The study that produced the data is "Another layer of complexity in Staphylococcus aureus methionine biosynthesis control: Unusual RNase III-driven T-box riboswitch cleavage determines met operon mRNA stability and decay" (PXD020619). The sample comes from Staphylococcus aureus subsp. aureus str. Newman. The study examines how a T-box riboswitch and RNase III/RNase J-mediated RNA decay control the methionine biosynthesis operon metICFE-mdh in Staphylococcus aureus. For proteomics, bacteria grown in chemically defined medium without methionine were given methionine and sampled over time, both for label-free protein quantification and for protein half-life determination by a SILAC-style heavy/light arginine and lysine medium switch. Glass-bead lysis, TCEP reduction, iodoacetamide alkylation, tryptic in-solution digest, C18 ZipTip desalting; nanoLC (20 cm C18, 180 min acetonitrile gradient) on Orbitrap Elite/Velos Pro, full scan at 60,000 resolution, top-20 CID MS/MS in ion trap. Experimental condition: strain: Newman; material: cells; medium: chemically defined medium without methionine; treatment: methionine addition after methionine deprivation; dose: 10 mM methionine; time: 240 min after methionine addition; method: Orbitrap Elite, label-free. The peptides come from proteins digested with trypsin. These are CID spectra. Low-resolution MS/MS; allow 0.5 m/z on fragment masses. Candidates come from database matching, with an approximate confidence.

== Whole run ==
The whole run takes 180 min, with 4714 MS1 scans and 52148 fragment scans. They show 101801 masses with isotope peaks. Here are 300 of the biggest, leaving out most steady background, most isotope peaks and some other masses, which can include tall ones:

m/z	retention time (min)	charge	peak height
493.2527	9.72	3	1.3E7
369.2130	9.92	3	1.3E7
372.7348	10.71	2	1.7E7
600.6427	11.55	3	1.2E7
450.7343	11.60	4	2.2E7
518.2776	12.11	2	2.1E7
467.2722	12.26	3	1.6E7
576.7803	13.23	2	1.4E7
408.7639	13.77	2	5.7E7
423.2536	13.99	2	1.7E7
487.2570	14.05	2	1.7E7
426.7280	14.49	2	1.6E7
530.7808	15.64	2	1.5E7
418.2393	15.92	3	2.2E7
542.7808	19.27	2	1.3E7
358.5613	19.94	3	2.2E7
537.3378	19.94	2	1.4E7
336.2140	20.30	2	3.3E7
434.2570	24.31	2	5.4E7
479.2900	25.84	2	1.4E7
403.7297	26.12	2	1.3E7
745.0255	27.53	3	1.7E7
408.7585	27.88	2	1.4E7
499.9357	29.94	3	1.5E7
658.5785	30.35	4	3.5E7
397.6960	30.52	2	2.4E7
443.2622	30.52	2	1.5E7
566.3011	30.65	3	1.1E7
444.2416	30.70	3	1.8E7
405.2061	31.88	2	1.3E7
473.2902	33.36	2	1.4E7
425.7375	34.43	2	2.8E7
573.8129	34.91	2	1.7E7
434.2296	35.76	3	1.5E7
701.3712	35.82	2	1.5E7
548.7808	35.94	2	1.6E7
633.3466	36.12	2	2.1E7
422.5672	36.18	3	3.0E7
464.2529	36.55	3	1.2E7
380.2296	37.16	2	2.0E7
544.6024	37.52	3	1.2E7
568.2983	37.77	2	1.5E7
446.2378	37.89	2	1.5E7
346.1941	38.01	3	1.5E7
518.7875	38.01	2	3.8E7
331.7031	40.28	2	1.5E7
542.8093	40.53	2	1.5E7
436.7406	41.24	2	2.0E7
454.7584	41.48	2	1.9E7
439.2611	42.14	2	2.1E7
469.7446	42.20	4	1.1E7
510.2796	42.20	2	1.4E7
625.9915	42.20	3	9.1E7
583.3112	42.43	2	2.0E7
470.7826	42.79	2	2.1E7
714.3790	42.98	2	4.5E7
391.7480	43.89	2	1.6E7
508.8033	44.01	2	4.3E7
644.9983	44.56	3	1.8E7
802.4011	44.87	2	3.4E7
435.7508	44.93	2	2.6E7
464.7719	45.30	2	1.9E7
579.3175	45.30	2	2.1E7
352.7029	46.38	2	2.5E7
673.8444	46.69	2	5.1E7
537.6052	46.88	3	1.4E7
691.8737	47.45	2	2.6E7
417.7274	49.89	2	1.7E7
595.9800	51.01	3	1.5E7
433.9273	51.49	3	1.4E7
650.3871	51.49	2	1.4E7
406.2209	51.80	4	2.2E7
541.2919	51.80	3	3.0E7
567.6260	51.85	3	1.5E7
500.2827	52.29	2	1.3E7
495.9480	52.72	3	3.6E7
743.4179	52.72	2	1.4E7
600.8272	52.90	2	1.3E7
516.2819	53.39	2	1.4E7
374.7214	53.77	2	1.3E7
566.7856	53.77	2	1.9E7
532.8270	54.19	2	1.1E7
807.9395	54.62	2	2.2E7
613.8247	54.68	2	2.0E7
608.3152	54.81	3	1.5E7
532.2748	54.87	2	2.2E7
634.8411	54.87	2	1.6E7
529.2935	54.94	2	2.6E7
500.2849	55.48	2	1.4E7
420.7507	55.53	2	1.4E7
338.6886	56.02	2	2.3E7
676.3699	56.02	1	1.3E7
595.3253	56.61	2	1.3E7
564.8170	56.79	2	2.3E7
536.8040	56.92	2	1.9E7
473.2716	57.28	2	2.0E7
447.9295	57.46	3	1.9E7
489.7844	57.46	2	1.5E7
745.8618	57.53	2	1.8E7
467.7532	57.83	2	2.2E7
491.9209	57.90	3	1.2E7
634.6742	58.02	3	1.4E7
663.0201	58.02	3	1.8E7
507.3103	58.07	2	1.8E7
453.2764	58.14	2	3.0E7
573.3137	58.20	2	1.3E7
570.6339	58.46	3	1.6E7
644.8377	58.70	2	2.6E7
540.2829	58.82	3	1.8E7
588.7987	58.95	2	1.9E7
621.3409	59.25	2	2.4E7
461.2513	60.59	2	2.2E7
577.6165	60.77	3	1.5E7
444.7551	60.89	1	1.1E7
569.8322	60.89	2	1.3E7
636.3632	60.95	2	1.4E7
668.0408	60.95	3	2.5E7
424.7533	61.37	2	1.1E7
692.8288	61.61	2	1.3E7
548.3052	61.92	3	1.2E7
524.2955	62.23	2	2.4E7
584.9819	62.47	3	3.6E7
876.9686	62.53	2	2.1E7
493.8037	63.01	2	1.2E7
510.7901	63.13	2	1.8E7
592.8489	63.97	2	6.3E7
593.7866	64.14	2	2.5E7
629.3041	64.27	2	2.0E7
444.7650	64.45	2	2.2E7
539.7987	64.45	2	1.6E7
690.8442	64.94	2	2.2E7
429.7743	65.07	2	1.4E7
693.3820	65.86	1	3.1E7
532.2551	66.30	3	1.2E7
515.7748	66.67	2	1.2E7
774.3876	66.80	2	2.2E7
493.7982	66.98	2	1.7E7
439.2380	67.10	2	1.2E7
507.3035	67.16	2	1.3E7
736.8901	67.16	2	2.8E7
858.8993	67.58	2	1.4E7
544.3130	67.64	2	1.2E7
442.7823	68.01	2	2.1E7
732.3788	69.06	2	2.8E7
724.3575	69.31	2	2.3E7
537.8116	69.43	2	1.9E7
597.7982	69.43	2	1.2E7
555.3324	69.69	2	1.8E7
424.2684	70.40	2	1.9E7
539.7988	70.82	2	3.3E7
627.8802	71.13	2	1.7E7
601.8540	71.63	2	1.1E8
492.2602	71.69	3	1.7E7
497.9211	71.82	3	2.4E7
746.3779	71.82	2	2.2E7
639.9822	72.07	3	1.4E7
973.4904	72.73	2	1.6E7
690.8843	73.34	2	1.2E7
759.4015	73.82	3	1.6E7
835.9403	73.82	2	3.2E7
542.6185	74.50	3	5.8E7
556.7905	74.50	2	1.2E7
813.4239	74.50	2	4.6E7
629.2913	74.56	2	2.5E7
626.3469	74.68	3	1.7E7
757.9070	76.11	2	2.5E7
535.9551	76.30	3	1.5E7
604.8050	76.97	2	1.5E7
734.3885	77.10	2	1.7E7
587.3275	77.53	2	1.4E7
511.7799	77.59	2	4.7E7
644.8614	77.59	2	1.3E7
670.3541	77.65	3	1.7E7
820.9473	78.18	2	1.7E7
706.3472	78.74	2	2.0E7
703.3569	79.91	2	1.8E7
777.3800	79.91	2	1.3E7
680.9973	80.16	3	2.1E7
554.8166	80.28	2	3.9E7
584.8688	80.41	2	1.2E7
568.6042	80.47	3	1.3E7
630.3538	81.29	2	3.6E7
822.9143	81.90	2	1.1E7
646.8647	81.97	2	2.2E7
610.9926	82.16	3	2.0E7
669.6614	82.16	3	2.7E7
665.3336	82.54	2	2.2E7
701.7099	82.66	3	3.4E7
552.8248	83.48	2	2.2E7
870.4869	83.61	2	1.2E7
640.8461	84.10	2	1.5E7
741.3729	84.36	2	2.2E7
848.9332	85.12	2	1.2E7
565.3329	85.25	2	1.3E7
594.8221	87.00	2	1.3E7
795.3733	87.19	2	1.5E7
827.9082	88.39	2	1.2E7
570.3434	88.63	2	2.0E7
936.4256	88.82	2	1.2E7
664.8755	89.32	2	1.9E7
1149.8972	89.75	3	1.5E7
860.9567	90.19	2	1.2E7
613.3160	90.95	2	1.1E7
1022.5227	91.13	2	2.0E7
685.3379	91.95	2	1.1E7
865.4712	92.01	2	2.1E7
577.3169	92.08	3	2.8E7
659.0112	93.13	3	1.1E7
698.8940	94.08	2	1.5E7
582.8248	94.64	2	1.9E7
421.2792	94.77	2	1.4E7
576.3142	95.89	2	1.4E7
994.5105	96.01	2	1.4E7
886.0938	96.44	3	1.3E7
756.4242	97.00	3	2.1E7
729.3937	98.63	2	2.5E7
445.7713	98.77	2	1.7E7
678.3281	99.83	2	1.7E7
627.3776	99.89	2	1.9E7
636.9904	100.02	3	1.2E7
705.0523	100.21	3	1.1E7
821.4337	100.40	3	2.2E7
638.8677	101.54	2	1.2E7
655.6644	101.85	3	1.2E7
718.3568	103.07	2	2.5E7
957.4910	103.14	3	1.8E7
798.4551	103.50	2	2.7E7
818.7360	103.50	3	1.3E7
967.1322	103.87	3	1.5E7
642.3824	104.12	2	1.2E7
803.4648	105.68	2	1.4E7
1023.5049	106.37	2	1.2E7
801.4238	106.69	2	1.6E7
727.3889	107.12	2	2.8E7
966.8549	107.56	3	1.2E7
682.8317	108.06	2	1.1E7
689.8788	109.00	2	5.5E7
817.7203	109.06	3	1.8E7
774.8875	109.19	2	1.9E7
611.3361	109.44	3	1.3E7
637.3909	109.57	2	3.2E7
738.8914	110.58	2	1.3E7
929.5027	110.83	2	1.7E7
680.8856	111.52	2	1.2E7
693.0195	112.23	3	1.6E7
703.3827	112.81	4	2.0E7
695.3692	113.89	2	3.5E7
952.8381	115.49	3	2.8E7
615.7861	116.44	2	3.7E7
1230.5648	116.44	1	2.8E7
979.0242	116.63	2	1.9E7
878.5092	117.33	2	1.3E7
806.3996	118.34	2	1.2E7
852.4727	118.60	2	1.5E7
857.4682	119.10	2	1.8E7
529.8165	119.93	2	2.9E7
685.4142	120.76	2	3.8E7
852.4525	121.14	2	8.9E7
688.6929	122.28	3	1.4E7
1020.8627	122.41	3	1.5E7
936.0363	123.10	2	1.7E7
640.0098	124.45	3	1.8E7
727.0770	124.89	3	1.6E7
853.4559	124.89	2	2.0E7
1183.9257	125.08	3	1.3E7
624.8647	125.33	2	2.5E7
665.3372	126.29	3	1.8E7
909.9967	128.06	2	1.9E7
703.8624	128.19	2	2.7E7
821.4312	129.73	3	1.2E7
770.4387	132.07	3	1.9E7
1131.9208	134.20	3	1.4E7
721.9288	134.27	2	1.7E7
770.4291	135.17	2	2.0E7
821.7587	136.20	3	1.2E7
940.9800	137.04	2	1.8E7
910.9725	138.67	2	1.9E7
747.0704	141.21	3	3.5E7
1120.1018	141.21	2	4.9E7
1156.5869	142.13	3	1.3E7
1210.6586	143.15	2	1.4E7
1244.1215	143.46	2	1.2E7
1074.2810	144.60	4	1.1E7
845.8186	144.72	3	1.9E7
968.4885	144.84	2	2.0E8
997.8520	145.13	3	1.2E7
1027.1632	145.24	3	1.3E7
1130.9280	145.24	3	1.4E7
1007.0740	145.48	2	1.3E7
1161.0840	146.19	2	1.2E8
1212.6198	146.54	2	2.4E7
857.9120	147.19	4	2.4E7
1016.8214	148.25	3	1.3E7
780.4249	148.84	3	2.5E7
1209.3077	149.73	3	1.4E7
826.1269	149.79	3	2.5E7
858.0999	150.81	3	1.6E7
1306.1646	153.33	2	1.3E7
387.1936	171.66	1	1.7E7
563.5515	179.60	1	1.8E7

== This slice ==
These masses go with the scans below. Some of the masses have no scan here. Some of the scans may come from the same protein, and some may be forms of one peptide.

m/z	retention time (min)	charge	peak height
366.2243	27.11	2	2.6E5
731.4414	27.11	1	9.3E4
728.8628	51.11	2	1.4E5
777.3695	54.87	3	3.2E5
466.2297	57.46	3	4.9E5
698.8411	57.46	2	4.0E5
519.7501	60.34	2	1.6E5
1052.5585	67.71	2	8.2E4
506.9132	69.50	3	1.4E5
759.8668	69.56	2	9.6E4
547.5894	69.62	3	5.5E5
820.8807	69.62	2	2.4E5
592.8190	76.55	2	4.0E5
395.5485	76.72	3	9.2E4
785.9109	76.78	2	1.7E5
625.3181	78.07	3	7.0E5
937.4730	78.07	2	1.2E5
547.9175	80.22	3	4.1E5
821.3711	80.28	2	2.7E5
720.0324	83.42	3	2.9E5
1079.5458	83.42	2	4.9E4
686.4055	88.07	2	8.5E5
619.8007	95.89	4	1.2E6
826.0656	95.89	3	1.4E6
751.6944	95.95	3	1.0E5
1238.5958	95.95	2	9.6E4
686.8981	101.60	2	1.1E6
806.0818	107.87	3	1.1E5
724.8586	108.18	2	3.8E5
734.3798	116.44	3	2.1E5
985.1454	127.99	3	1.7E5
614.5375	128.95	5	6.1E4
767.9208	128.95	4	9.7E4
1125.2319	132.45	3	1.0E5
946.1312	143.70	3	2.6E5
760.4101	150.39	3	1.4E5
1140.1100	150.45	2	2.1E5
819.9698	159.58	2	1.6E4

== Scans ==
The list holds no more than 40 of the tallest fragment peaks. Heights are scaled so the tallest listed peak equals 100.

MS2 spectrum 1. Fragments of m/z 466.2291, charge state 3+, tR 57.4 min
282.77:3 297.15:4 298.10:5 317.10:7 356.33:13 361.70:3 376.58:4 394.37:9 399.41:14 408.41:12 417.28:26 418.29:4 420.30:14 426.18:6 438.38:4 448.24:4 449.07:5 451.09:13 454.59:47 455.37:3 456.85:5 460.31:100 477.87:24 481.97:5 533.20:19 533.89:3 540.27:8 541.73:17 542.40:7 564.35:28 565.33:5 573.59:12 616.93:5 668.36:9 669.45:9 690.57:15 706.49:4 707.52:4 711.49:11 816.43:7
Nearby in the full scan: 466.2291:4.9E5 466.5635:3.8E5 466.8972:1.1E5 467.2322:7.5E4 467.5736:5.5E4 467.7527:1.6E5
Interpreted peaks:
  282.77 y4^2
  297.15 b2-H2O
  298.10 b2-NH3
  356.33 y5^2
  408.41 b6-H2O^2
  417.28 y3
  418.29 y3 iso1
  420.30 y6^2
  426.18 b3-NH3
  460.31 precursor-H2O^3
  477.87 y7^2
  540.27 b4-H2O
  541.73 y8^2
  564.35 y4
  565.33 y4 iso1
  668.36 b5-H2O
  711.49 y5
  816.43 b6-NH3
Best candidate: QWQDKFFNQR
ID confidence: almost certain, 99%
Source protein: Acetolactate synthase (ilvB, A0A0H3K9N7)

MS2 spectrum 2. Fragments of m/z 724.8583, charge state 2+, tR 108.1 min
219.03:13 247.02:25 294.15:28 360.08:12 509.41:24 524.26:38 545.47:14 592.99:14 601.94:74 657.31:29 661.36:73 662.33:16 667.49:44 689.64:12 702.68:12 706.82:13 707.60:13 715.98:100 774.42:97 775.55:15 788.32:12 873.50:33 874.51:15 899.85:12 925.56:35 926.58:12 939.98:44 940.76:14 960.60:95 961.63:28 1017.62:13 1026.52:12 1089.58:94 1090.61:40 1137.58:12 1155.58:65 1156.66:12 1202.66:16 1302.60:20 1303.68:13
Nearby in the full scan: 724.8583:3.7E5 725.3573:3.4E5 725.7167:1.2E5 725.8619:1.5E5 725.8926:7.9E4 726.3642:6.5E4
Interpreted peaks:
  219.03 a2
  247.02 b2
  294.15 y2
  360.08 b3
  524.26 y4
  545.47 y9^2
  592.99 y10-H2O^2
  601.94 y10^2
  657.31 b6-H2O
  661.36 y5
  662.33 y5 iso1
  667.49 y11^2
  715.98 precursor-H2O^2
  774.42 y6
  775.55 y6 iso1
  788.32 b7
  873.50 y7
  874.51 y7 iso1
  925.56 b8
  926.58 b8 iso1
  960.60 y8
  961.63 y8 iso1
  1026.52 b9
  1089.58 y9
  1090.61 y9 iso1
  1137.58 b10-H2O
  1155.58 b10
  1156.66 b10 iso1
  1202.66 y10
  1302.60 b11
  1303.68 b11 iso1
Best candidate: DMIESVLHTEFK
ID confidence: almost certain, 99%
Source protein: UDP-N-acetylmuramoyl-tripeptide--D-alanyl-D-alanine ligase (murF, A0A0H3KHX6)

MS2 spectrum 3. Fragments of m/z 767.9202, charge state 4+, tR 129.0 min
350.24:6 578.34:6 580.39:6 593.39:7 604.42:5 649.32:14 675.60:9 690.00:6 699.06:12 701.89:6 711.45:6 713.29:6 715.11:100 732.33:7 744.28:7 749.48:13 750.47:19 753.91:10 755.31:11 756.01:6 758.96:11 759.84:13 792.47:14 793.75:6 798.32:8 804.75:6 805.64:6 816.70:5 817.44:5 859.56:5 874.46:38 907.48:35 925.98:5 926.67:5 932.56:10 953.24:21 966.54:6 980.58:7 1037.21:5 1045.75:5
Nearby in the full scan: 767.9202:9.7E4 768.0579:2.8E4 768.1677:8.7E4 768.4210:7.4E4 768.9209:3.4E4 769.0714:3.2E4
Interpreted peaks:
  350.24 b3
  578.34 y4
  649.32 y5
  675.60 b18^3
  699.06 y12^2
  755.31 y13^2
  759.84 y20^3
  792.47 b7
  798.32 y21^3
  874.46 y23^3
  907.48 y24^3
  925.98 y16^2
  932.56 y8
  953.24 y25^3
  1045.75 y9
Best candidate: IVHVDIDPSEINKVIHVDLGIIADC[Carbamidomethyl]KR
ID confidence: almost certain, 99%
Source protein: Acetolactate synthase (ilvB, A0A0H3K9N7)

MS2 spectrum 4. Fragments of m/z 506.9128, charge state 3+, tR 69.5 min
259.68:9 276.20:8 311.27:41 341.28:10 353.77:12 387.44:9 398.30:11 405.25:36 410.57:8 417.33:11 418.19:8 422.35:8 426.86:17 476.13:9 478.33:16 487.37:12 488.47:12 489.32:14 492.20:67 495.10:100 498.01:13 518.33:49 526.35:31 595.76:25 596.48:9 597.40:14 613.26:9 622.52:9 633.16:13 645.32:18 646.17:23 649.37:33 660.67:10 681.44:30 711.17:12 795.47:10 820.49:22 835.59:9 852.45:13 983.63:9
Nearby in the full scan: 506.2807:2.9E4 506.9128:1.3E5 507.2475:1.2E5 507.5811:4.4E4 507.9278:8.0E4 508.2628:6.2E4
Interpreted peaks:
  259.68 y4^2
  276.20 y2
  341.28 y5^2
  353.77 b7-H2O^2
  398.30 y6^2 or b3
  405.25 y3
  410.57 b8-H2O^2
  426.86 y7^2
  492.20 b9-H2O^2
  518.33 y4
  622.52 b11^2
  649.37 b6-H2O
  681.44 y5
  795.47 y6
  852.45 y7
Best candidate: EMHIGVGNYLEEK
ID confidence: almost certain, 99%
Source protein: UDP-N-acetylmuramoyl-tripeptide--D-alanyl-D-alanine ligase (murF, A0A0H3KHX6)

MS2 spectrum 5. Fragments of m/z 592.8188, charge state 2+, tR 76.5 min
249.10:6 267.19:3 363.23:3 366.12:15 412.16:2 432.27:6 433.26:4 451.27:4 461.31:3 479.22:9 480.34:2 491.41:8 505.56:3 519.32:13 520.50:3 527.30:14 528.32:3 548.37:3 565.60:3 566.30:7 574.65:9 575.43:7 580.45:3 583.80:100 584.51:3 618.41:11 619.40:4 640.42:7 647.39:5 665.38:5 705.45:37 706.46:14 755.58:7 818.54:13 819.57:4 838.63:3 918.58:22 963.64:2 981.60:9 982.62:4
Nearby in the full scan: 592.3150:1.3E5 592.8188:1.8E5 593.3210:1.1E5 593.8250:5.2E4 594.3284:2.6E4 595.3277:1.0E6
Interpreted peaks:
  249.10 b2-H2O
  267.19 b2
  412.16 b3-H2O
  491.41 b8^2
  519.32 y9-H2O^2
  527.30 y5 or b4-H2O
  583.80 precursor-H2O^2
  918.58 y8
  963.64 b8-H2O
  981.60 b8
  982.62 b8 iso1
Best candidate: EHYDLPILGK
ID confidence: almost certain, 98%
Source protein: UDP-N-acetylmuramoyl-tripeptide--D-alanyl-D-alanine ligase (murF, A0A0H3KHX6)

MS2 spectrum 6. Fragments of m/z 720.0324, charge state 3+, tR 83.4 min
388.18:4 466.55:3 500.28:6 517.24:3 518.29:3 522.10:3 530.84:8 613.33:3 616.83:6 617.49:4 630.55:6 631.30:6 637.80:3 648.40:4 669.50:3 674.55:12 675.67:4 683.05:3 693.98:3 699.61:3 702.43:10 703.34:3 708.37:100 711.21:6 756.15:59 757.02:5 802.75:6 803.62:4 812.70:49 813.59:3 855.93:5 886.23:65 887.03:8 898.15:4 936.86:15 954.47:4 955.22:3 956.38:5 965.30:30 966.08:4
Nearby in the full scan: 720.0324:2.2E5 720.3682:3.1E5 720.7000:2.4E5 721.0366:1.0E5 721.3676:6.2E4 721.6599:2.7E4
Interpreted peaks:
  388.18 b4
  517.24 b5-H2O
  530.84 y9^2
  616.83 y11^2
  631.30 b6-NH3
  648.40 b6
  674.55 y12^2
  756.15 y13^2
  812.70 y14^2
  886.23 y15^2
  936.86 y16^2
  965.30 y17^2 or b9-H2O
Best candidate: DNGTFIYDGDEPLLKPHVK
ID confidence: almost certain, 99%
Source protein: UDP-N-acetylmuramoyl-tripeptide--D-alanyl-D-alanine ligase (murF, A0A0H3KHX6)

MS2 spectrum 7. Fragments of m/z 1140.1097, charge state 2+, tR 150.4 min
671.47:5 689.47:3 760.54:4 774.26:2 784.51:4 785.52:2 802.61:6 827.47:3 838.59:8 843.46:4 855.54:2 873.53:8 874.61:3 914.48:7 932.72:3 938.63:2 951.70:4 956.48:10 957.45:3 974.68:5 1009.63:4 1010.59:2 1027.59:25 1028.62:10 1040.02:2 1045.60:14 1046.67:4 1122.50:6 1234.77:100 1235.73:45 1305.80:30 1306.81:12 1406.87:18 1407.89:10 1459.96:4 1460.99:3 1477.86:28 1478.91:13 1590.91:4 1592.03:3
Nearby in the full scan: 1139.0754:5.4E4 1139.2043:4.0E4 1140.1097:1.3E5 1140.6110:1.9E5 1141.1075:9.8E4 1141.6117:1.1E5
Interpreted peaks:
  671.47 b6-H2O
  689.47 b6
  784.51 b7-H2O
  785.52 b7-H2O iso1
  802.61 b7
  838.59 y6
  855.54 b8-H2O
  873.53 b8
  874.61 b8 iso1
  951.70 y7
  956.48 b9-H2O
  957.45 b9-H2O iso1
  974.68 b9
  1027.59 b10-H2O
  1028.62 b10-H2O iso1
  1045.60 b10
  1046.67 b10 iso1
  1234.77 y10
  1235.73 y10 iso1
  1305.80 y11
  1306.81 y11 iso1
  1406.87 y12
  1407.89 y12 iso1
  1459.96 y13-H2O
  1477.86 y13
  1478.91 y13 iso1
  1590.91 y14
  1592.03 y14 iso1
Best candidate: EFGIELIATAPSVIYQC[Carbamidomethyl]VLR
ID confidence: highly likely, 90%
Source protein: Elongation factor 4 (lepA, A6QHC7)

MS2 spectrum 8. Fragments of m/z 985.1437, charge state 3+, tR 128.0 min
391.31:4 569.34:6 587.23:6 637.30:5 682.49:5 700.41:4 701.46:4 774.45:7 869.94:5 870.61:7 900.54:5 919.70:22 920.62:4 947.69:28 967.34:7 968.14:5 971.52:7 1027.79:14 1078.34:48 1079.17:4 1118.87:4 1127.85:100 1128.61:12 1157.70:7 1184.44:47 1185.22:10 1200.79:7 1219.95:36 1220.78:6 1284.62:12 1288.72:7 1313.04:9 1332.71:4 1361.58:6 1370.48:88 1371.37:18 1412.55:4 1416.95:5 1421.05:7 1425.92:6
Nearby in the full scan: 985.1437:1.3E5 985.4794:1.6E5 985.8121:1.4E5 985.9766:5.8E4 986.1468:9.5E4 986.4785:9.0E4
Interpreted peaks:
  391.31 y3
  569.34 b6-H2O
  587.23 b6
  682.49 b7-H2O
  700.41 b7
  919.70 y15^2
  947.69 y25^3
  971.52 y8
  1027.79 y17^2 or b19^2
  1078.34 y18^2
  1127.85 y19^2
  1157.70 y9
  1184.44 y20^2
  1200.79 b22^2
  1219.95 y21^2
  1284.62 y22^2
  1288.72 y10
  1313.04 y23^2
  1370.48 y24^2
  1416.95 y11
  1421.05 y25^2
Best candidate: ITN[Deamidated]GEAIVTTDVGQHQMWAAQFYPFK
ID confidence: less likely, 35%
Lower-ranked matches: ITNGEAIVTTDVGQHQ[Deamidated]MWAAQFYPFK - less likely, 10%; ITNGEAIVTTDVGQ[Deamidated]HQMWAAQFYPFK - less likely, 10%
Source protein: Acetolactate synthase (ilvB, A0A0H3K9N7), if the peptide is right

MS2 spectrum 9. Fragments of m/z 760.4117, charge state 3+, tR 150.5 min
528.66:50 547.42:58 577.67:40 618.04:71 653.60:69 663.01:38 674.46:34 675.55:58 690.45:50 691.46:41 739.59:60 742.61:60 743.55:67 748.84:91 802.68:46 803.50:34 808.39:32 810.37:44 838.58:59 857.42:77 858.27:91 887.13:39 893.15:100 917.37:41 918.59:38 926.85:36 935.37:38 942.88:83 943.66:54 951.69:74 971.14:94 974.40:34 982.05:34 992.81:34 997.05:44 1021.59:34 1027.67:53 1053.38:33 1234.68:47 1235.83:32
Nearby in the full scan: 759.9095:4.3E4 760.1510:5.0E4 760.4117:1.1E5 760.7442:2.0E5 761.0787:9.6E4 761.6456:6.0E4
The same neutral mass as scan 7, at another charge and at about the same time. Shared peaks include scan 7's b7, y6 and y7.
Interpreted peaks:
  547.42 y4
  618.04 y10^2
  653.60 y11^2
  675.55 y5
  739.59 y13^2
  802.68 b7
  838.58 y6
  917.37 y16^2
  951.69 y7
  1053.38 b19^2
Best candidate: EFGIELIATAPSVIYQC[Carbamidomethyl]VLR
ID confidence: highly likely, 90%
Source protein: Elongation factor 4 (lepA, A6QHC7)

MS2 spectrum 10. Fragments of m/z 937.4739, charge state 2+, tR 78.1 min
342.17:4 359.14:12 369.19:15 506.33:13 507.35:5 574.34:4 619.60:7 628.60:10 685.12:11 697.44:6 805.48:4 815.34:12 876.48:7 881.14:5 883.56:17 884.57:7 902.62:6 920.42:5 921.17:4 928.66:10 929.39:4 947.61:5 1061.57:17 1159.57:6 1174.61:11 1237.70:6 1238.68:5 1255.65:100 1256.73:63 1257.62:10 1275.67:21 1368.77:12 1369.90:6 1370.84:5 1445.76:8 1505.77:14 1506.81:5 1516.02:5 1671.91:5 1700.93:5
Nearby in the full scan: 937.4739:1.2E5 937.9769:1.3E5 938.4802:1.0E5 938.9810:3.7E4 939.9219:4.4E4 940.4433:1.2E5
Interpreted peaks:
  342.17 b3-NH3
  359.14 b3
  369.19 y3
  506.33 b4
  507.35 b4 iso1
  628.60 y11^2
  685.12 y12^2
  697.44 y6
  815.34 y14^2
  883.56 y8
  884.57 y8 iso1
  928.66 precursor-H2O^2
  1159.57 b10-H2O
  1237.70 y11-H2O
  1255.65 y11
  1256.73 y11 iso1
  1368.77 y12
  1369.90 y12 iso1
  1505.77 b13
  1506.81 b13 iso1
  1516.02 y13
  1671.91 a15
Best candidate: NMLFIPFKGENVDGHR
ID confidence: highly likely, 90%
Source protein: UDP-N-acetylmuramoyl-tripeptide--D-alanyl-D-alanine ligase (murF, A0A0H3KHX6)

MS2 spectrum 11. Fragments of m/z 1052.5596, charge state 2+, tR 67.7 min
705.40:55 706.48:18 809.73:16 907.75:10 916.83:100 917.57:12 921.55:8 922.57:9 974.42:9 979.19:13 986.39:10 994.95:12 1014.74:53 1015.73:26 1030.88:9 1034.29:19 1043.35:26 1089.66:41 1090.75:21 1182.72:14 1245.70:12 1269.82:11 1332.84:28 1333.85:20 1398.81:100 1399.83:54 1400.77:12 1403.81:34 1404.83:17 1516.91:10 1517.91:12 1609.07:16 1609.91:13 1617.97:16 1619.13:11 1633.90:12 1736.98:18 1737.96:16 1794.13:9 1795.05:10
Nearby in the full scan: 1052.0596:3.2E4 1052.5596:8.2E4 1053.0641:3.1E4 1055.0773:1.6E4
Interpreted peaks:
  705.40 y6
  706.48 y6 iso1
  809.73 y15^2
  907.75 y17-H2O^2
  916.83 y17^2
  921.55 y8
  979.19 b19^2
  1014.74 b10
  1015.73 b10 iso1
  1043.35 precursor-H2O^2
  1089.66 y10
  1090.75 y10 iso1
  1182.72 b12
  1245.70 y11
  1269.82 b13
  1332.84 y12
  1333.85 y12 iso1
  1398.81 b14
  1399.83 b14 iso1
  1403.81 y13
  1404.83 y13 iso1
  1516.91 y14
  1609.07 b16
  1609.91 b16 iso1
  1617.97 y15
  1619.13 y15 iso1
  1736.98 b17
  1737.96 b17 iso1
  1794.13 b18
  1795.05 b18 iso1
Best candidate: VGDTITLASRPASEPLQGYK at M+1
ID confidence: almost certain, 99%
Source protein: Elongation factor 4 (lepA, A6QHC7)

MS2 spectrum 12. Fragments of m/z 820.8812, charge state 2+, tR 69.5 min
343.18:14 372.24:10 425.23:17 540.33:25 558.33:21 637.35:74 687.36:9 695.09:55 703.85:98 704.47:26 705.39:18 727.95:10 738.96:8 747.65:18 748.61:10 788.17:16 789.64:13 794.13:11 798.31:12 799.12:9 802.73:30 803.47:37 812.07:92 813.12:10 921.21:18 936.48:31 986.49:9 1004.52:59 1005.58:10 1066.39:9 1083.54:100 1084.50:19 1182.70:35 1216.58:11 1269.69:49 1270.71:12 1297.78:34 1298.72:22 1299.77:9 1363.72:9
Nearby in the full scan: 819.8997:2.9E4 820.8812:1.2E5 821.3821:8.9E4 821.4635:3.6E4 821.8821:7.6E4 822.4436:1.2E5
Interpreted peaks:
  372.24 b3
  425.23 y3
  540.33 y4 or b5-H2O
  558.33 b5
  637.35 y5
  687.36 b6-H2O
  703.85 y12^2
  705.39 b6
  747.65 y13^2
  812.07 precursor-H2O^2
  936.48 y8
  986.49 b9-H2O
  1004.52 b9
  1005.58 b9 iso1
  1083.54 y9
  1182.70 y10
  1216.58 b11
  1269.69 y11
  1270.71 y11 iso1
  1363.72 b12
Best candidate: FSHSVFNGQPDFMK
ID confidence: almost certain, 99%
Source protein: Acetolactate synthase (ilvB, A0A0H3K9N7)

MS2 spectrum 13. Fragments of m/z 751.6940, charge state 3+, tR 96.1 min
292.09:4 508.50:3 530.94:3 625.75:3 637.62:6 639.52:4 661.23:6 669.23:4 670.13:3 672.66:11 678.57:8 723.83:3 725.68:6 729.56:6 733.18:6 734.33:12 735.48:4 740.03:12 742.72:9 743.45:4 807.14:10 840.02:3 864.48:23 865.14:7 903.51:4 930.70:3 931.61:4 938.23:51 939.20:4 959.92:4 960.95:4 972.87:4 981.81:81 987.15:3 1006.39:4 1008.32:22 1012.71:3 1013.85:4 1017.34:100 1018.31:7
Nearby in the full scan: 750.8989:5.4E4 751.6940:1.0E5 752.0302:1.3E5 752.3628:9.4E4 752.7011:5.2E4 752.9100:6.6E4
Interpreted peaks:
  292.09 b3
  530.94 y9^2
  672.66 y17-H2O^3 or y17-NH3^3
  678.57 y17^3
  725.68 y12^2
  807.14 y13^2
  864.48 y14^2
  931.61 y8
  938.23 y15^2
  981.81 y16^2
  1008.32 y17-H2O^2 or y17-NH3^2
  1017.34 y17^2
Best candidate: GYASFDYEFIENKESNLVK
ID confidence: almost certain, 99%
Source protein: Elongation factor 4 (lepA, A6QHC7)

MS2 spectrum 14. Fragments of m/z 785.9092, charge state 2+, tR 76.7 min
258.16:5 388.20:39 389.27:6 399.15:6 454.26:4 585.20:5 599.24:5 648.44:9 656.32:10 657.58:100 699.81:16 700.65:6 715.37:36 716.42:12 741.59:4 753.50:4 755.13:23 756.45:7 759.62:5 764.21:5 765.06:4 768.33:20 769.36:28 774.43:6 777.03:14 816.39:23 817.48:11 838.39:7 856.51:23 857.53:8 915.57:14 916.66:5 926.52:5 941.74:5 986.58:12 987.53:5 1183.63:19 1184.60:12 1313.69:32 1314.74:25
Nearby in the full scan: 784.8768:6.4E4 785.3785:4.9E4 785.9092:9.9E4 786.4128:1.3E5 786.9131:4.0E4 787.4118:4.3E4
Interpreted peaks:
  258.16 b2
  388.20 y4
  389.27 y4 iso1
  585.20 b5
  648.44 y13-H2O^2
  656.32 b6
  657.58 y13^2
  715.37 y7
  716.42 y7 iso1
  777.03 precursor-H2O^2
  816.39 y8
  817.48 y8 iso1
  838.39 b8-H2O
  856.51 b8
  857.53 b8 iso1
  915.57 y9
  916.66 y9 iso1
  986.58 y10
  987.53 y10 iso1
  1183.63 b11
  1184.60 b11 iso1
  1313.69 y13
  1314.74 y13 iso1
Best candidate: [Carbamidomethyl]-ISPTEAVTPMVPSGK
ID confidence: highly likely, 90%
Source protein: Acetolactate synthase (ilvB, A0A0H3K9N7)

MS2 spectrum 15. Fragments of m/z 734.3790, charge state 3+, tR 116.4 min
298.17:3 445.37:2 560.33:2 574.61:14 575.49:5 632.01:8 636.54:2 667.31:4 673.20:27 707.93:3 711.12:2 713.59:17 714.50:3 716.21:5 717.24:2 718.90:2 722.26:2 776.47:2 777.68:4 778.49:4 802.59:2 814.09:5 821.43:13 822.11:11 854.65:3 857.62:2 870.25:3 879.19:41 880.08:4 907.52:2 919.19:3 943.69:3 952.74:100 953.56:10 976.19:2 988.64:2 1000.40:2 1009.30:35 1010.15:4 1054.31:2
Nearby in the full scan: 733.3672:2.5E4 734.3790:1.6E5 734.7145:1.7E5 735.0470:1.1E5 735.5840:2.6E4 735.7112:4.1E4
Interpreted peaks:
  298.17 b3
  560.33 b5
  574.61 y10^2
  632.01 y11^2
  673.20 y17^3
  713.59 y12^2
  776.47 b7
  814.09 b14^2
  821.43 y14^2
  879.19 y15^2
  952.74 y16^2
  1009.30 y17^2
Best candidate: ALIFDSEYDPYRGVISSIR
ID confidence: almost certain, 99%
Source protein: Elongation factor 4 (lepA, A6QHC7)

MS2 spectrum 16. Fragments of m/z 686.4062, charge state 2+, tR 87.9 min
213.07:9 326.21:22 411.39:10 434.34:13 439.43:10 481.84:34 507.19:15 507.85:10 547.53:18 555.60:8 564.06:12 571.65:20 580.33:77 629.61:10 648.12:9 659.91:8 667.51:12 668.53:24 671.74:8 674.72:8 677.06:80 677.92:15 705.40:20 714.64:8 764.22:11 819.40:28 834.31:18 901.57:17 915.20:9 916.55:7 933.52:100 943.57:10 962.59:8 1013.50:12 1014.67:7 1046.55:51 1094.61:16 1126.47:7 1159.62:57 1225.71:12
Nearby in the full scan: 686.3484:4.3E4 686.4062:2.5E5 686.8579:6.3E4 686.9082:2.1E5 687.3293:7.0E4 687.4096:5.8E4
Interpreted peaks:
  213.07 b2
  326.21 b3
  411.39 a4
  434.34 y4
  439.43 b4
  547.53 y5
  580.33 y11^2
  667.51 b6
  677.06 precursor-H2O^2
  705.40 y7
  819.40 y8
  916.55 y9-NH3
  933.52 y9
  1046.55 y10
  1126.47 b11
  1159.62 y11
  1225.71 b12
Best candidate: IVLINNGTLGMVK
ID confidence: almost certain, 99%
Source protein: Acetolactate synthase (ilvB, A0A0H3K9N7)

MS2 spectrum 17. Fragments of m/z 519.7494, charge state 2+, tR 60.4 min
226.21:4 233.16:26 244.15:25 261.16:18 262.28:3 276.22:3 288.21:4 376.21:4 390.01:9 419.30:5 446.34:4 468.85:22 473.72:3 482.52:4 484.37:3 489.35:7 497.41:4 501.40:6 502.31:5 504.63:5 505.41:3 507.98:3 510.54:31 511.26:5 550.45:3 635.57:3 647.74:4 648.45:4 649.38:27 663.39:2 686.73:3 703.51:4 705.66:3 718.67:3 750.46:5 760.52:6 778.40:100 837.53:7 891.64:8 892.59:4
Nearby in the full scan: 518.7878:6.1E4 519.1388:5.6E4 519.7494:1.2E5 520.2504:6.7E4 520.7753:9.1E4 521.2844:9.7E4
Interpreted peaks:
  233.16 a2
  244.15 y2-H2O or b2-NH3
  261.16 b2
  376.21 y3
  390.01 y6^2
  446.34 y7^2
  489.35 y4
  510.54 precursor-H2O^2
  649.38 y5
  663.39 b5
  778.40 y6
Best candidate: FLEC[Carbamidomethyl]LNDK
ID confidence: almost certain, 99%
Source protein: Acetolactate synthase (ilvB, A0A0H3K9N7)

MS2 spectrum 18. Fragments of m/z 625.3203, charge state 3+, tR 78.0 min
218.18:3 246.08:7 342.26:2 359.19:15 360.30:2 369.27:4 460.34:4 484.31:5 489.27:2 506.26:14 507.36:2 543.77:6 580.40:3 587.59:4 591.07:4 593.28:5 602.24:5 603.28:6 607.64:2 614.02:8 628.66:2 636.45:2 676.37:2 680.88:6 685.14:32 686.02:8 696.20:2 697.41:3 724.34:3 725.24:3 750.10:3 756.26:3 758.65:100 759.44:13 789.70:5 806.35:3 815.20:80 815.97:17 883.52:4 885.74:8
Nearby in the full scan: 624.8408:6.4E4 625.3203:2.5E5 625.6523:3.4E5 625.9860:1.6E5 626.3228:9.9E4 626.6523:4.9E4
Same neutral mass as scan 10, in a different charge state and at about the same time. Shared peaks include that scan's b3, y3, y6, y8, y12^2 and y14^2.
Interpreted peaks:
  218.18 a2
  246.08 b2
  342.26 b3-NH3
  359.19 b3
  360.30 b3 iso1
  369.27 y3
  484.31 y4
  489.27 b4-NH3
  506.26 b4 or y9^2
  685.14 y12^2
  697.41 y6
  758.65 y13^2
  815.20 y14^2
  883.52 y8
Best candidate: NMLFIPFKGENVDGHR
ID confidence: almost certain, 99%
Source protein: UDP-N-acetylmuramoyl-tripeptide--D-alanyl-D-alanine ligase (murF, A0A0H3KHX6)

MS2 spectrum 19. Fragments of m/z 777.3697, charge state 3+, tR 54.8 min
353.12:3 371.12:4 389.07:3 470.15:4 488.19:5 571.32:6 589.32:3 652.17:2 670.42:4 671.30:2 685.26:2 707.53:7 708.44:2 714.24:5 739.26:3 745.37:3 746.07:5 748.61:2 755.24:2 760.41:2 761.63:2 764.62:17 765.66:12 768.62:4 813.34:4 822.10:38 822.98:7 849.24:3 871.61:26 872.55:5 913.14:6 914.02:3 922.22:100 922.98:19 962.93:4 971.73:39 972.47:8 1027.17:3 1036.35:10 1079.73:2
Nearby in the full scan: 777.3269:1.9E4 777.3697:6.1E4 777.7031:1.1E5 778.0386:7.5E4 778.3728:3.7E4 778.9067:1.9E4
Interpreted peaks:
  371.12 b4-H2O
  389.07 b4
  470.15 b5-H2O
  488.19 b5
  571.32 b6-H2O
  589.32 b6
  707.53 y12^2
  764.62 y13^2
  822.10 y14^2
  871.61 y15^2
  922.22 y16^2
  971.73 y17^2
  1036.35 y18^2
Best candidate: DGSEVTVDNPAQMPDRDKIDK
ID confidence: highly likely, 90%
Source protein: Elongation factor 4 (lepA, A6QHC7)

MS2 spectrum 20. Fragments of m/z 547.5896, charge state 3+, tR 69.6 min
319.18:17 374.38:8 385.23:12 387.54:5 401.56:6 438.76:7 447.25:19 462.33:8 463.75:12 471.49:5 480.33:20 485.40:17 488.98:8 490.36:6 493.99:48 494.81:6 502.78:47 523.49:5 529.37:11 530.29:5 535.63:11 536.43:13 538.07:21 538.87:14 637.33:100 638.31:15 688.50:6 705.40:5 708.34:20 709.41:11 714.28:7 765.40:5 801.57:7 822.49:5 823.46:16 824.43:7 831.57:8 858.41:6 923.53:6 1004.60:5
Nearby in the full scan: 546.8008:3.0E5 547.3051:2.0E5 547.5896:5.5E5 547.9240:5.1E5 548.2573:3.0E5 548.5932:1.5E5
The same neutral mass as scan 12, at another charge and at about the same time. Shared peaks include scan 12's b6, b9 and y5.
Interpreted peaks:
  319.18 y5^2
  438.76 b8^2
  493.99 b9-H2O^2
  502.78 b9^2
  637.33 y5
  638.31 y5 iso1
  705.40 b6
  765.40 y6
  822.49 y7
  858.41 b8-H2O
  1004.60 b9
Best candidate: FSHSVFNGQPDFMK
ID confidence: highly likely, 90%
Source protein: Acetolactate synthase (ilvB, A0A0H3K9N7)

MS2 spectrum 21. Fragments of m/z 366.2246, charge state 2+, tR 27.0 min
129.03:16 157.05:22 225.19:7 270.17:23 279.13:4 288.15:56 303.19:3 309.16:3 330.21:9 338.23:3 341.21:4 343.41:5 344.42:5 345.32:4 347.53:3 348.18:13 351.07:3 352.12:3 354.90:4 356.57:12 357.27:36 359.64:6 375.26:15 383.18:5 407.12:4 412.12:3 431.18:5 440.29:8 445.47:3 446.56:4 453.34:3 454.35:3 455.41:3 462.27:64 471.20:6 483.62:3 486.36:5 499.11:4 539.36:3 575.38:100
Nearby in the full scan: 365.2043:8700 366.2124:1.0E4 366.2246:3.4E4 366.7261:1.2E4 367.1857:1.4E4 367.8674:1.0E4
Interpreted peaks:
  129.03 a2
  157.05 b2
  270.17 b3
  288.15 y2
  375.26 y3
  462.27 y4
  539.36 b6-H2O
  575.38 y5
Best candidate: GVISSIR
ID confidence: almost certain, 99%
Source protein: Elongation factor 4 (lepA, A6QHC7)

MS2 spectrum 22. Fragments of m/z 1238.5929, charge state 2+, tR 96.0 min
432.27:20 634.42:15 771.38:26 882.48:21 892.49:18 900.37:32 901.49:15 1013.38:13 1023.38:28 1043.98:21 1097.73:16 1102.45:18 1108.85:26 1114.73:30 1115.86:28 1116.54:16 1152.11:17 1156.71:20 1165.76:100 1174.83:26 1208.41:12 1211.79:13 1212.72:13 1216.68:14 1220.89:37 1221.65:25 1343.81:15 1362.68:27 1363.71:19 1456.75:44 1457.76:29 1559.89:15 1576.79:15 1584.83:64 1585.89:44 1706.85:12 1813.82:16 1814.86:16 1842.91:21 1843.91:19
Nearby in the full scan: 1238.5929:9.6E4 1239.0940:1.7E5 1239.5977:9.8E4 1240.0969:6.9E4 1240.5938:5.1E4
Interpreted peaks:
  432.27 y3
  634.42 y5
  771.38 y6
  882.48 y7-H2O
  892.49 b7
  900.37 y7
  901.49 y7 iso1
  1043.98 y17^2
  1108.85 y18^2
  1114.73 y9
  1116.54 b9-H2O
  1216.68 b10-NH3
  1362.68 b11
  1363.71 b11 iso1
  1456.75 y12
  1457.76 y12 iso1
  1576.79 b13
  1584.83 y13
  1585.89 y13 iso1
  1813.82 y15
  1814.86 y15 iso1
  1842.91 b15
  1843.91 b15 iso1
Best candidate: FLEC[Carbamidomethyl]LNDKNVETIEHSDWVK
ID confidence: almost certain, 99%
Source protein: Acetolactate synthase (ilvB, A0A0H3K9N7)

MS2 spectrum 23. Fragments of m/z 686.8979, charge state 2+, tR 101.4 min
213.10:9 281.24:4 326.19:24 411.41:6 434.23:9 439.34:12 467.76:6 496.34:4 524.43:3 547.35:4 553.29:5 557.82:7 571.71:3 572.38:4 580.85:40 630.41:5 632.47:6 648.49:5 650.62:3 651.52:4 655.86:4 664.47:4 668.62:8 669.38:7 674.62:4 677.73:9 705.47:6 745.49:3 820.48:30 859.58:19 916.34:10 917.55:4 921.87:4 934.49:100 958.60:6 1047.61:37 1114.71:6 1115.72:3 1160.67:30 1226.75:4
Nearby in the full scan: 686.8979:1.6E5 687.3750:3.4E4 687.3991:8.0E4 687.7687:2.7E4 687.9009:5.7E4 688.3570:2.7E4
Compared with scan 16, this peptide measures about 0.98 Da heavier. Shared peaks include that scan's b2, b3, b4, y4, y5 and y7.
Interpreted peaks:
  213.10 b2
  326.19 b3
  411.41 a4
  434.23 y4
  439.34 b4
  467.76 y9^2
  524.43 y10^2
  547.35 y5
  553.29 b5
  580.85 y11^2
  648.49 y6
  651.52 b6-NH3
  677.73 precursor-H2O^2
  705.47 y7
  820.48 y8
  916.34 y9-H2O
  934.49 y9
  1047.61 y10
  1160.67 y11
  1226.75 b12
Best candidate: IVLINN[Deamidated]GTLGMVK
ID confidence: almost certain, 99%
Source protein: Acetolactate synthase (ilvB, A0A0H3K9N7)

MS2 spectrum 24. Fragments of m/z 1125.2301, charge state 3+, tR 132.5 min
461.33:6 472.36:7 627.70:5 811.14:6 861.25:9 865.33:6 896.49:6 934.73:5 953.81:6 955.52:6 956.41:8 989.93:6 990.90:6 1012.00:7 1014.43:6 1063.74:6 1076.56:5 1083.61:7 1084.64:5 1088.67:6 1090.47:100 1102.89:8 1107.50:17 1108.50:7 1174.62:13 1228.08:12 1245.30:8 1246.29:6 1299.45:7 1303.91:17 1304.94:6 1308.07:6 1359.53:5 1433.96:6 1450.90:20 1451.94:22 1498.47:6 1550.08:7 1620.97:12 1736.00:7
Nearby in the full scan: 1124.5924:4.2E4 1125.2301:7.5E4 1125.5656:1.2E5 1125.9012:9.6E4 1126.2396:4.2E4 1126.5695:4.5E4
Interpreted peaks: -
Best candidate: no reliable match

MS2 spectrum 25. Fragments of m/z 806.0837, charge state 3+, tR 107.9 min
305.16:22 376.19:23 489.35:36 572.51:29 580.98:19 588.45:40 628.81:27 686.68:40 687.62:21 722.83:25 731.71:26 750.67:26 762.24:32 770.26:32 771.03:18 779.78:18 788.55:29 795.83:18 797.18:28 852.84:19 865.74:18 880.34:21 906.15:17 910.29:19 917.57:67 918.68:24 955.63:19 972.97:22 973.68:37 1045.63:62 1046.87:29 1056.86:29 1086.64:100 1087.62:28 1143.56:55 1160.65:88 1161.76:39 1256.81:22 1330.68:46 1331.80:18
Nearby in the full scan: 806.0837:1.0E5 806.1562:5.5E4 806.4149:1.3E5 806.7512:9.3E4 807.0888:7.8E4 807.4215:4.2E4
Interpreted peaks:
  305.16 y3
  376.19 y4
  489.35 y5
  572.51 b10^2 or y11-NH3^2
  580.98 y11^2
  588.45 y6
  686.68 b12^2
  722.83 y14^2
  750.67 b13^2
  865.74 b15^2
  906.15 b16-H2O^2
  910.29 y17^2
  917.57 y9
  918.68 y9 iso1
  955.63 b17-H2O^2 or b8-H2O
  973.68 b8
  1045.63 y10
  1056.86 b19^2
  1086.64 b9
  1087.62 b9 iso1
  1143.56 b10
  1160.65 y11
  1161.76 y11 iso1
  1256.81 b11
  1330.68 y13
  1331.80 y13 iso1
Best candidate: VKQEIEDMIGLDQDDVVLASAK
ID confidence: almost certain, 99%
Source protein: Elongation factor 4 (lepA, A6QHC7)

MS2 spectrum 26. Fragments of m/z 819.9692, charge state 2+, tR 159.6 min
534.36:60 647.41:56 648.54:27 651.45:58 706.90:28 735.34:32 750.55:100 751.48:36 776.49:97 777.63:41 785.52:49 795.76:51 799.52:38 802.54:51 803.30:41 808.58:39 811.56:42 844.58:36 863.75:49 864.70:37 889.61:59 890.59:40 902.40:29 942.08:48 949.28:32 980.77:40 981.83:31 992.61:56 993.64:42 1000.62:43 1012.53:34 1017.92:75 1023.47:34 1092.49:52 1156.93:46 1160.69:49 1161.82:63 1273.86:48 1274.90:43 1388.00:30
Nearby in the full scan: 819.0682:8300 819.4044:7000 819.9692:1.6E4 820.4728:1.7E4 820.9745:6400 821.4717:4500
Interpreted peaks:
  534.36 y5
  647.41 y6
  648.54 y6 iso1
  651.45 b6
  750.55 b7
  751.48 b7 iso1
  776.49 y7
  777.63 y7 iso1
  863.75 b8
  889.61 y8
  890.59 y8 iso1
  992.61 b9
  993.64 b9 iso1
  1160.69 y11
  1273.86 y12 or b12-H2O
Best candidate: [Delta:H(2)C(2)]-ILILGDVLELGENSK
ID confidence: more likely than not, 65%
Source protein: UDP-N-acetylmuramoyl-tripeptide--D-alanyl-D-alanine ligase (murF, A0A0H3KHX6), if the peptide is right

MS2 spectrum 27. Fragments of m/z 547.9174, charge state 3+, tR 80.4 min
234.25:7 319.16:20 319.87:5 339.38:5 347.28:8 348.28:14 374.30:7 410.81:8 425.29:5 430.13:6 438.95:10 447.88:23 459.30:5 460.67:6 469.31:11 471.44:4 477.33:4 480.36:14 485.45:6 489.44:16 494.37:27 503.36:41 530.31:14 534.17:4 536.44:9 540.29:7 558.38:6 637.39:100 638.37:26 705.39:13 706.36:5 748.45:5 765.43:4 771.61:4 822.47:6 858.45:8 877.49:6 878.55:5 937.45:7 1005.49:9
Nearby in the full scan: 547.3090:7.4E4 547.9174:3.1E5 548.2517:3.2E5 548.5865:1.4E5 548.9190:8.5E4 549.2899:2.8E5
Relative to scan 12, this peptide measures about 0.98 Da heavier. The peaks in common include scan 12's b5, b6, y3 and y5.
Interpreted peaks:
  319.16 y5^2
  410.81 b7^2
  425.29 y3
  459.30 b4
  469.31 y8^2
  494.37 b9-H2O^2
  503.36 b9^2
  530.31 a5
  558.38 b5
  637.39 y5
  638.37 y5 iso1
  705.39 b6
  706.36 b6 iso1
  765.43 y6
  822.47 y7
  877.49 b8
  937.45 y8
  1005.49 b9
Best candidate: FSHSVFN[Deamidated]GQPDFMK
ID confidence: almost certain, 98%
Source protein: Acetolactate synthase (ilvB, A0A0H3K9N7)

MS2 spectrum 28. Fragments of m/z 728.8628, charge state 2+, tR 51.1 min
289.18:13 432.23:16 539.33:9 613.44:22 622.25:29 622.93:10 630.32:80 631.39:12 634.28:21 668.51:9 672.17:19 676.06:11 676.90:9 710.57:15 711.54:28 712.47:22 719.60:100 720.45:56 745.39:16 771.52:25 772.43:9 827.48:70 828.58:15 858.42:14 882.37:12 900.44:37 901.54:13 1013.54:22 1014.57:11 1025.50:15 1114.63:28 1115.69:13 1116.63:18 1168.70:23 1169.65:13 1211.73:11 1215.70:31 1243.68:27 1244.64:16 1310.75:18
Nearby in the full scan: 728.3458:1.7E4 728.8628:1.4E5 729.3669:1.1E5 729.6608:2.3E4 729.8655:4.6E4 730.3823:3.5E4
Compared with scan 22, this peptide measures about 1019.46 Da lighter. Shared peaks include scan 22's y3, y5, y6, y7 and y9.
Interpreted peaks:
  432.23 y3
  539.33 b5-H2O
  613.44 y10-H2O^2
  622.25 y10^2
  634.28 y5
  672.17 y11^2
  719.60 precursor-H2O^2
  771.52 y6
  772.43 y6 iso1
  900.44 y7
  901.54 y7 iso1
  1013.54 y8
  1014.57 y8 iso1
  1025.50 b9
  1114.63 y9
  1115.69 y9 iso1
  1243.68 y10
  1244.64 y10 iso1
  1310.75 b11
Best candidate: NVETIEHSDWVK
ID confidence: highly likely, 90%
Source protein: Acetolactate synthase (ilvB, A0A0H3K9N7)

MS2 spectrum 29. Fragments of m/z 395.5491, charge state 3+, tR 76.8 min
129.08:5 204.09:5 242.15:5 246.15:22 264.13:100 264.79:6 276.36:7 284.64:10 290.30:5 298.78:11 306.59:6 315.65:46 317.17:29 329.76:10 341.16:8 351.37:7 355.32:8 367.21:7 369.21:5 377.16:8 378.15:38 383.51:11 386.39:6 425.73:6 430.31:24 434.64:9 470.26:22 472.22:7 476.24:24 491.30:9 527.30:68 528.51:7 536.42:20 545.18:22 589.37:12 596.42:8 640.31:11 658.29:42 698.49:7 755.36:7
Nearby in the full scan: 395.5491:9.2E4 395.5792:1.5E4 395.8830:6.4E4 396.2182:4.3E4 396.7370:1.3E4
Interpreted peaks:
  129.08 y1-H2O
  204.09 y2
  264.13 y5^2
  317.17 y3
  329.76 b5^2
  378.15 b6^2 or y7^2
  425.73 b7-H2O^2
  430.31 y4
  434.64 b7^2
  491.30 b8^2
  527.30 y5
  545.18 b4
  640.31 y6 or b5-H2O
  658.29 b5
Best candidate: EHYDLPILGK
ID confidence: almost certain, 99%
Source protein: UDP-N-acetylmuramoyl-tripeptide--D-alanyl-D-alanine ligase (murF, A0A0H3KHX6)

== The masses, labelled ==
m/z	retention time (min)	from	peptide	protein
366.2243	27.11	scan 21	GVISSIR	lepA
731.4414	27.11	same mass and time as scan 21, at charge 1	GVISSIR	lepA
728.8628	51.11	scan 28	NVETIEHSDWVK	ilvB
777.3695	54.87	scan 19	DGSEVTVDNPAQMPDRDKIDK	lepA
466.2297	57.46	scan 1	QWQDKFFNQR	ilvB
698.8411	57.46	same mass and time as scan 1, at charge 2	QWQDKFFNQR	ilvB
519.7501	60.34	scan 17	FLEC[Carbamidomethyl]LNDK	ilvB
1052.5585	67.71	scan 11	VGDTITLASRPASEPLQGYK at M+1	lepA
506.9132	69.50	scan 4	EMHIGVGNYLEEK	murF
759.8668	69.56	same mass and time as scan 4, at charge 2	EMHIGVGNYLEEK	murF
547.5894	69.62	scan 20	FSHSVFNGQPDFMK	ilvB
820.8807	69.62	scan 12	FSHSVFNGQPDFMK	ilvB
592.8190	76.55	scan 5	EHYDLPILGK	murF
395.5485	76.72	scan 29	EHYDLPILGK	murF
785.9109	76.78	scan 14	[Carbamidomethyl]-ISPTEAVTPMVPSGK	ilvB
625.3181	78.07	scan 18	NMLFIPFKGENVDGHR	murF
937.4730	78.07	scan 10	NMLFIPFKGENVDGHR	murF
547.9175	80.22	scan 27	FSHSVFN[Deamidated]GQPDFMK	ilvB
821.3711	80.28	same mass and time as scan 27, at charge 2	FSHSVFN[Deamidated]GQPDFMK	ilvB
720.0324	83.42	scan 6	DNGTFIYDGDEPLLKPHVK	murF
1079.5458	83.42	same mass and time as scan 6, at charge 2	DNGTFIYDGDEPLLKPHVK	murF
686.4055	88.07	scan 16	IVLINNGTLGMVK	ilvB
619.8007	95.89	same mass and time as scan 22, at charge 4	FLEC[Carbamidomethyl]LNDKNVETIEHSDWVK	ilvB
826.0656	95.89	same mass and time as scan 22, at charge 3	FLEC[Carbamidomethyl]LNDKNVETIEHSDWVK	ilvB
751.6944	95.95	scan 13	GYASFDYEFIENKESNLVK	lepA
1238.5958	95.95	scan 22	FLEC[Carbamidomethyl]LNDKNVETIEHSDWVK	ilvB
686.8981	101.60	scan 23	IVLINN[Deamidated]GTLGMVK	ilvB
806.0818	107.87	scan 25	VKQEIEDMIGLDQDDVVLASAK	lepA
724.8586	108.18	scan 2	DMIESVLHTEFK	murF
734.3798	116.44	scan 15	ALIFDSEYDPYRGVISSIR	lepA
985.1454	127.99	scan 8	ITN[Deamidated]GEAIVTTDVGQHQMWAAQFYPFK (only a guess)	ilvB, if the peptide is right
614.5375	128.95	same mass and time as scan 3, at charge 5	IVHVDIDPSEINKVIHVDLGIIADC[Carbamidomethyl]KR	ilvB
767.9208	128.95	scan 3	IVHVDIDPSEINKVIHVDLGIIADC[Carbamidomethyl]KR	ilvB
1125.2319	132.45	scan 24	unknown	-
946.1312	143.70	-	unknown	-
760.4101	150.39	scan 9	EFGIELIATAPSVIYQC[Carbamidomethyl]VLR	lepA
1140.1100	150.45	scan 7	EFGIELIATAPSVIYQC[Carbamidomethyl]VLR	lepA
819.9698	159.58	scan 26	[Delta:H(2)C(2)]-ILILGDVLELGENSK (uncertain)	murF, if the peptide is right

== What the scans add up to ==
- Scans 1, 3, 12, 14, 16, 17, 20, 22, 23, 27 and 28: 8 peptides of Acetolactate synthase (ilvB, A0A0H3K9N7). These scans cover residues 328-374, 493-529 and 567-581 of its 589 residues. Scan 8 may belong here too.
- Scans 2, 4, 5, 6, 10, 18 and 29: 5 peptides of UDP-N-acetylmuramoyl-tripeptide--D-alanyl-D-alanine ligase (murF, A0A0H3KHX6). These scans cover residues 39-54, 122-133, 217-235, 273-282 and 372-384 of its 452 residues. Scan 26 may belong here too.
- Scans 7, 9, 11, 13, 15, 19, 21 and 25: 7 peptides of Elongation factor 4 (lepA, A6QHC7). These scans cover residues 152-173, 202-220, 279-298, 367-407 and 474-492 of its 607 residues.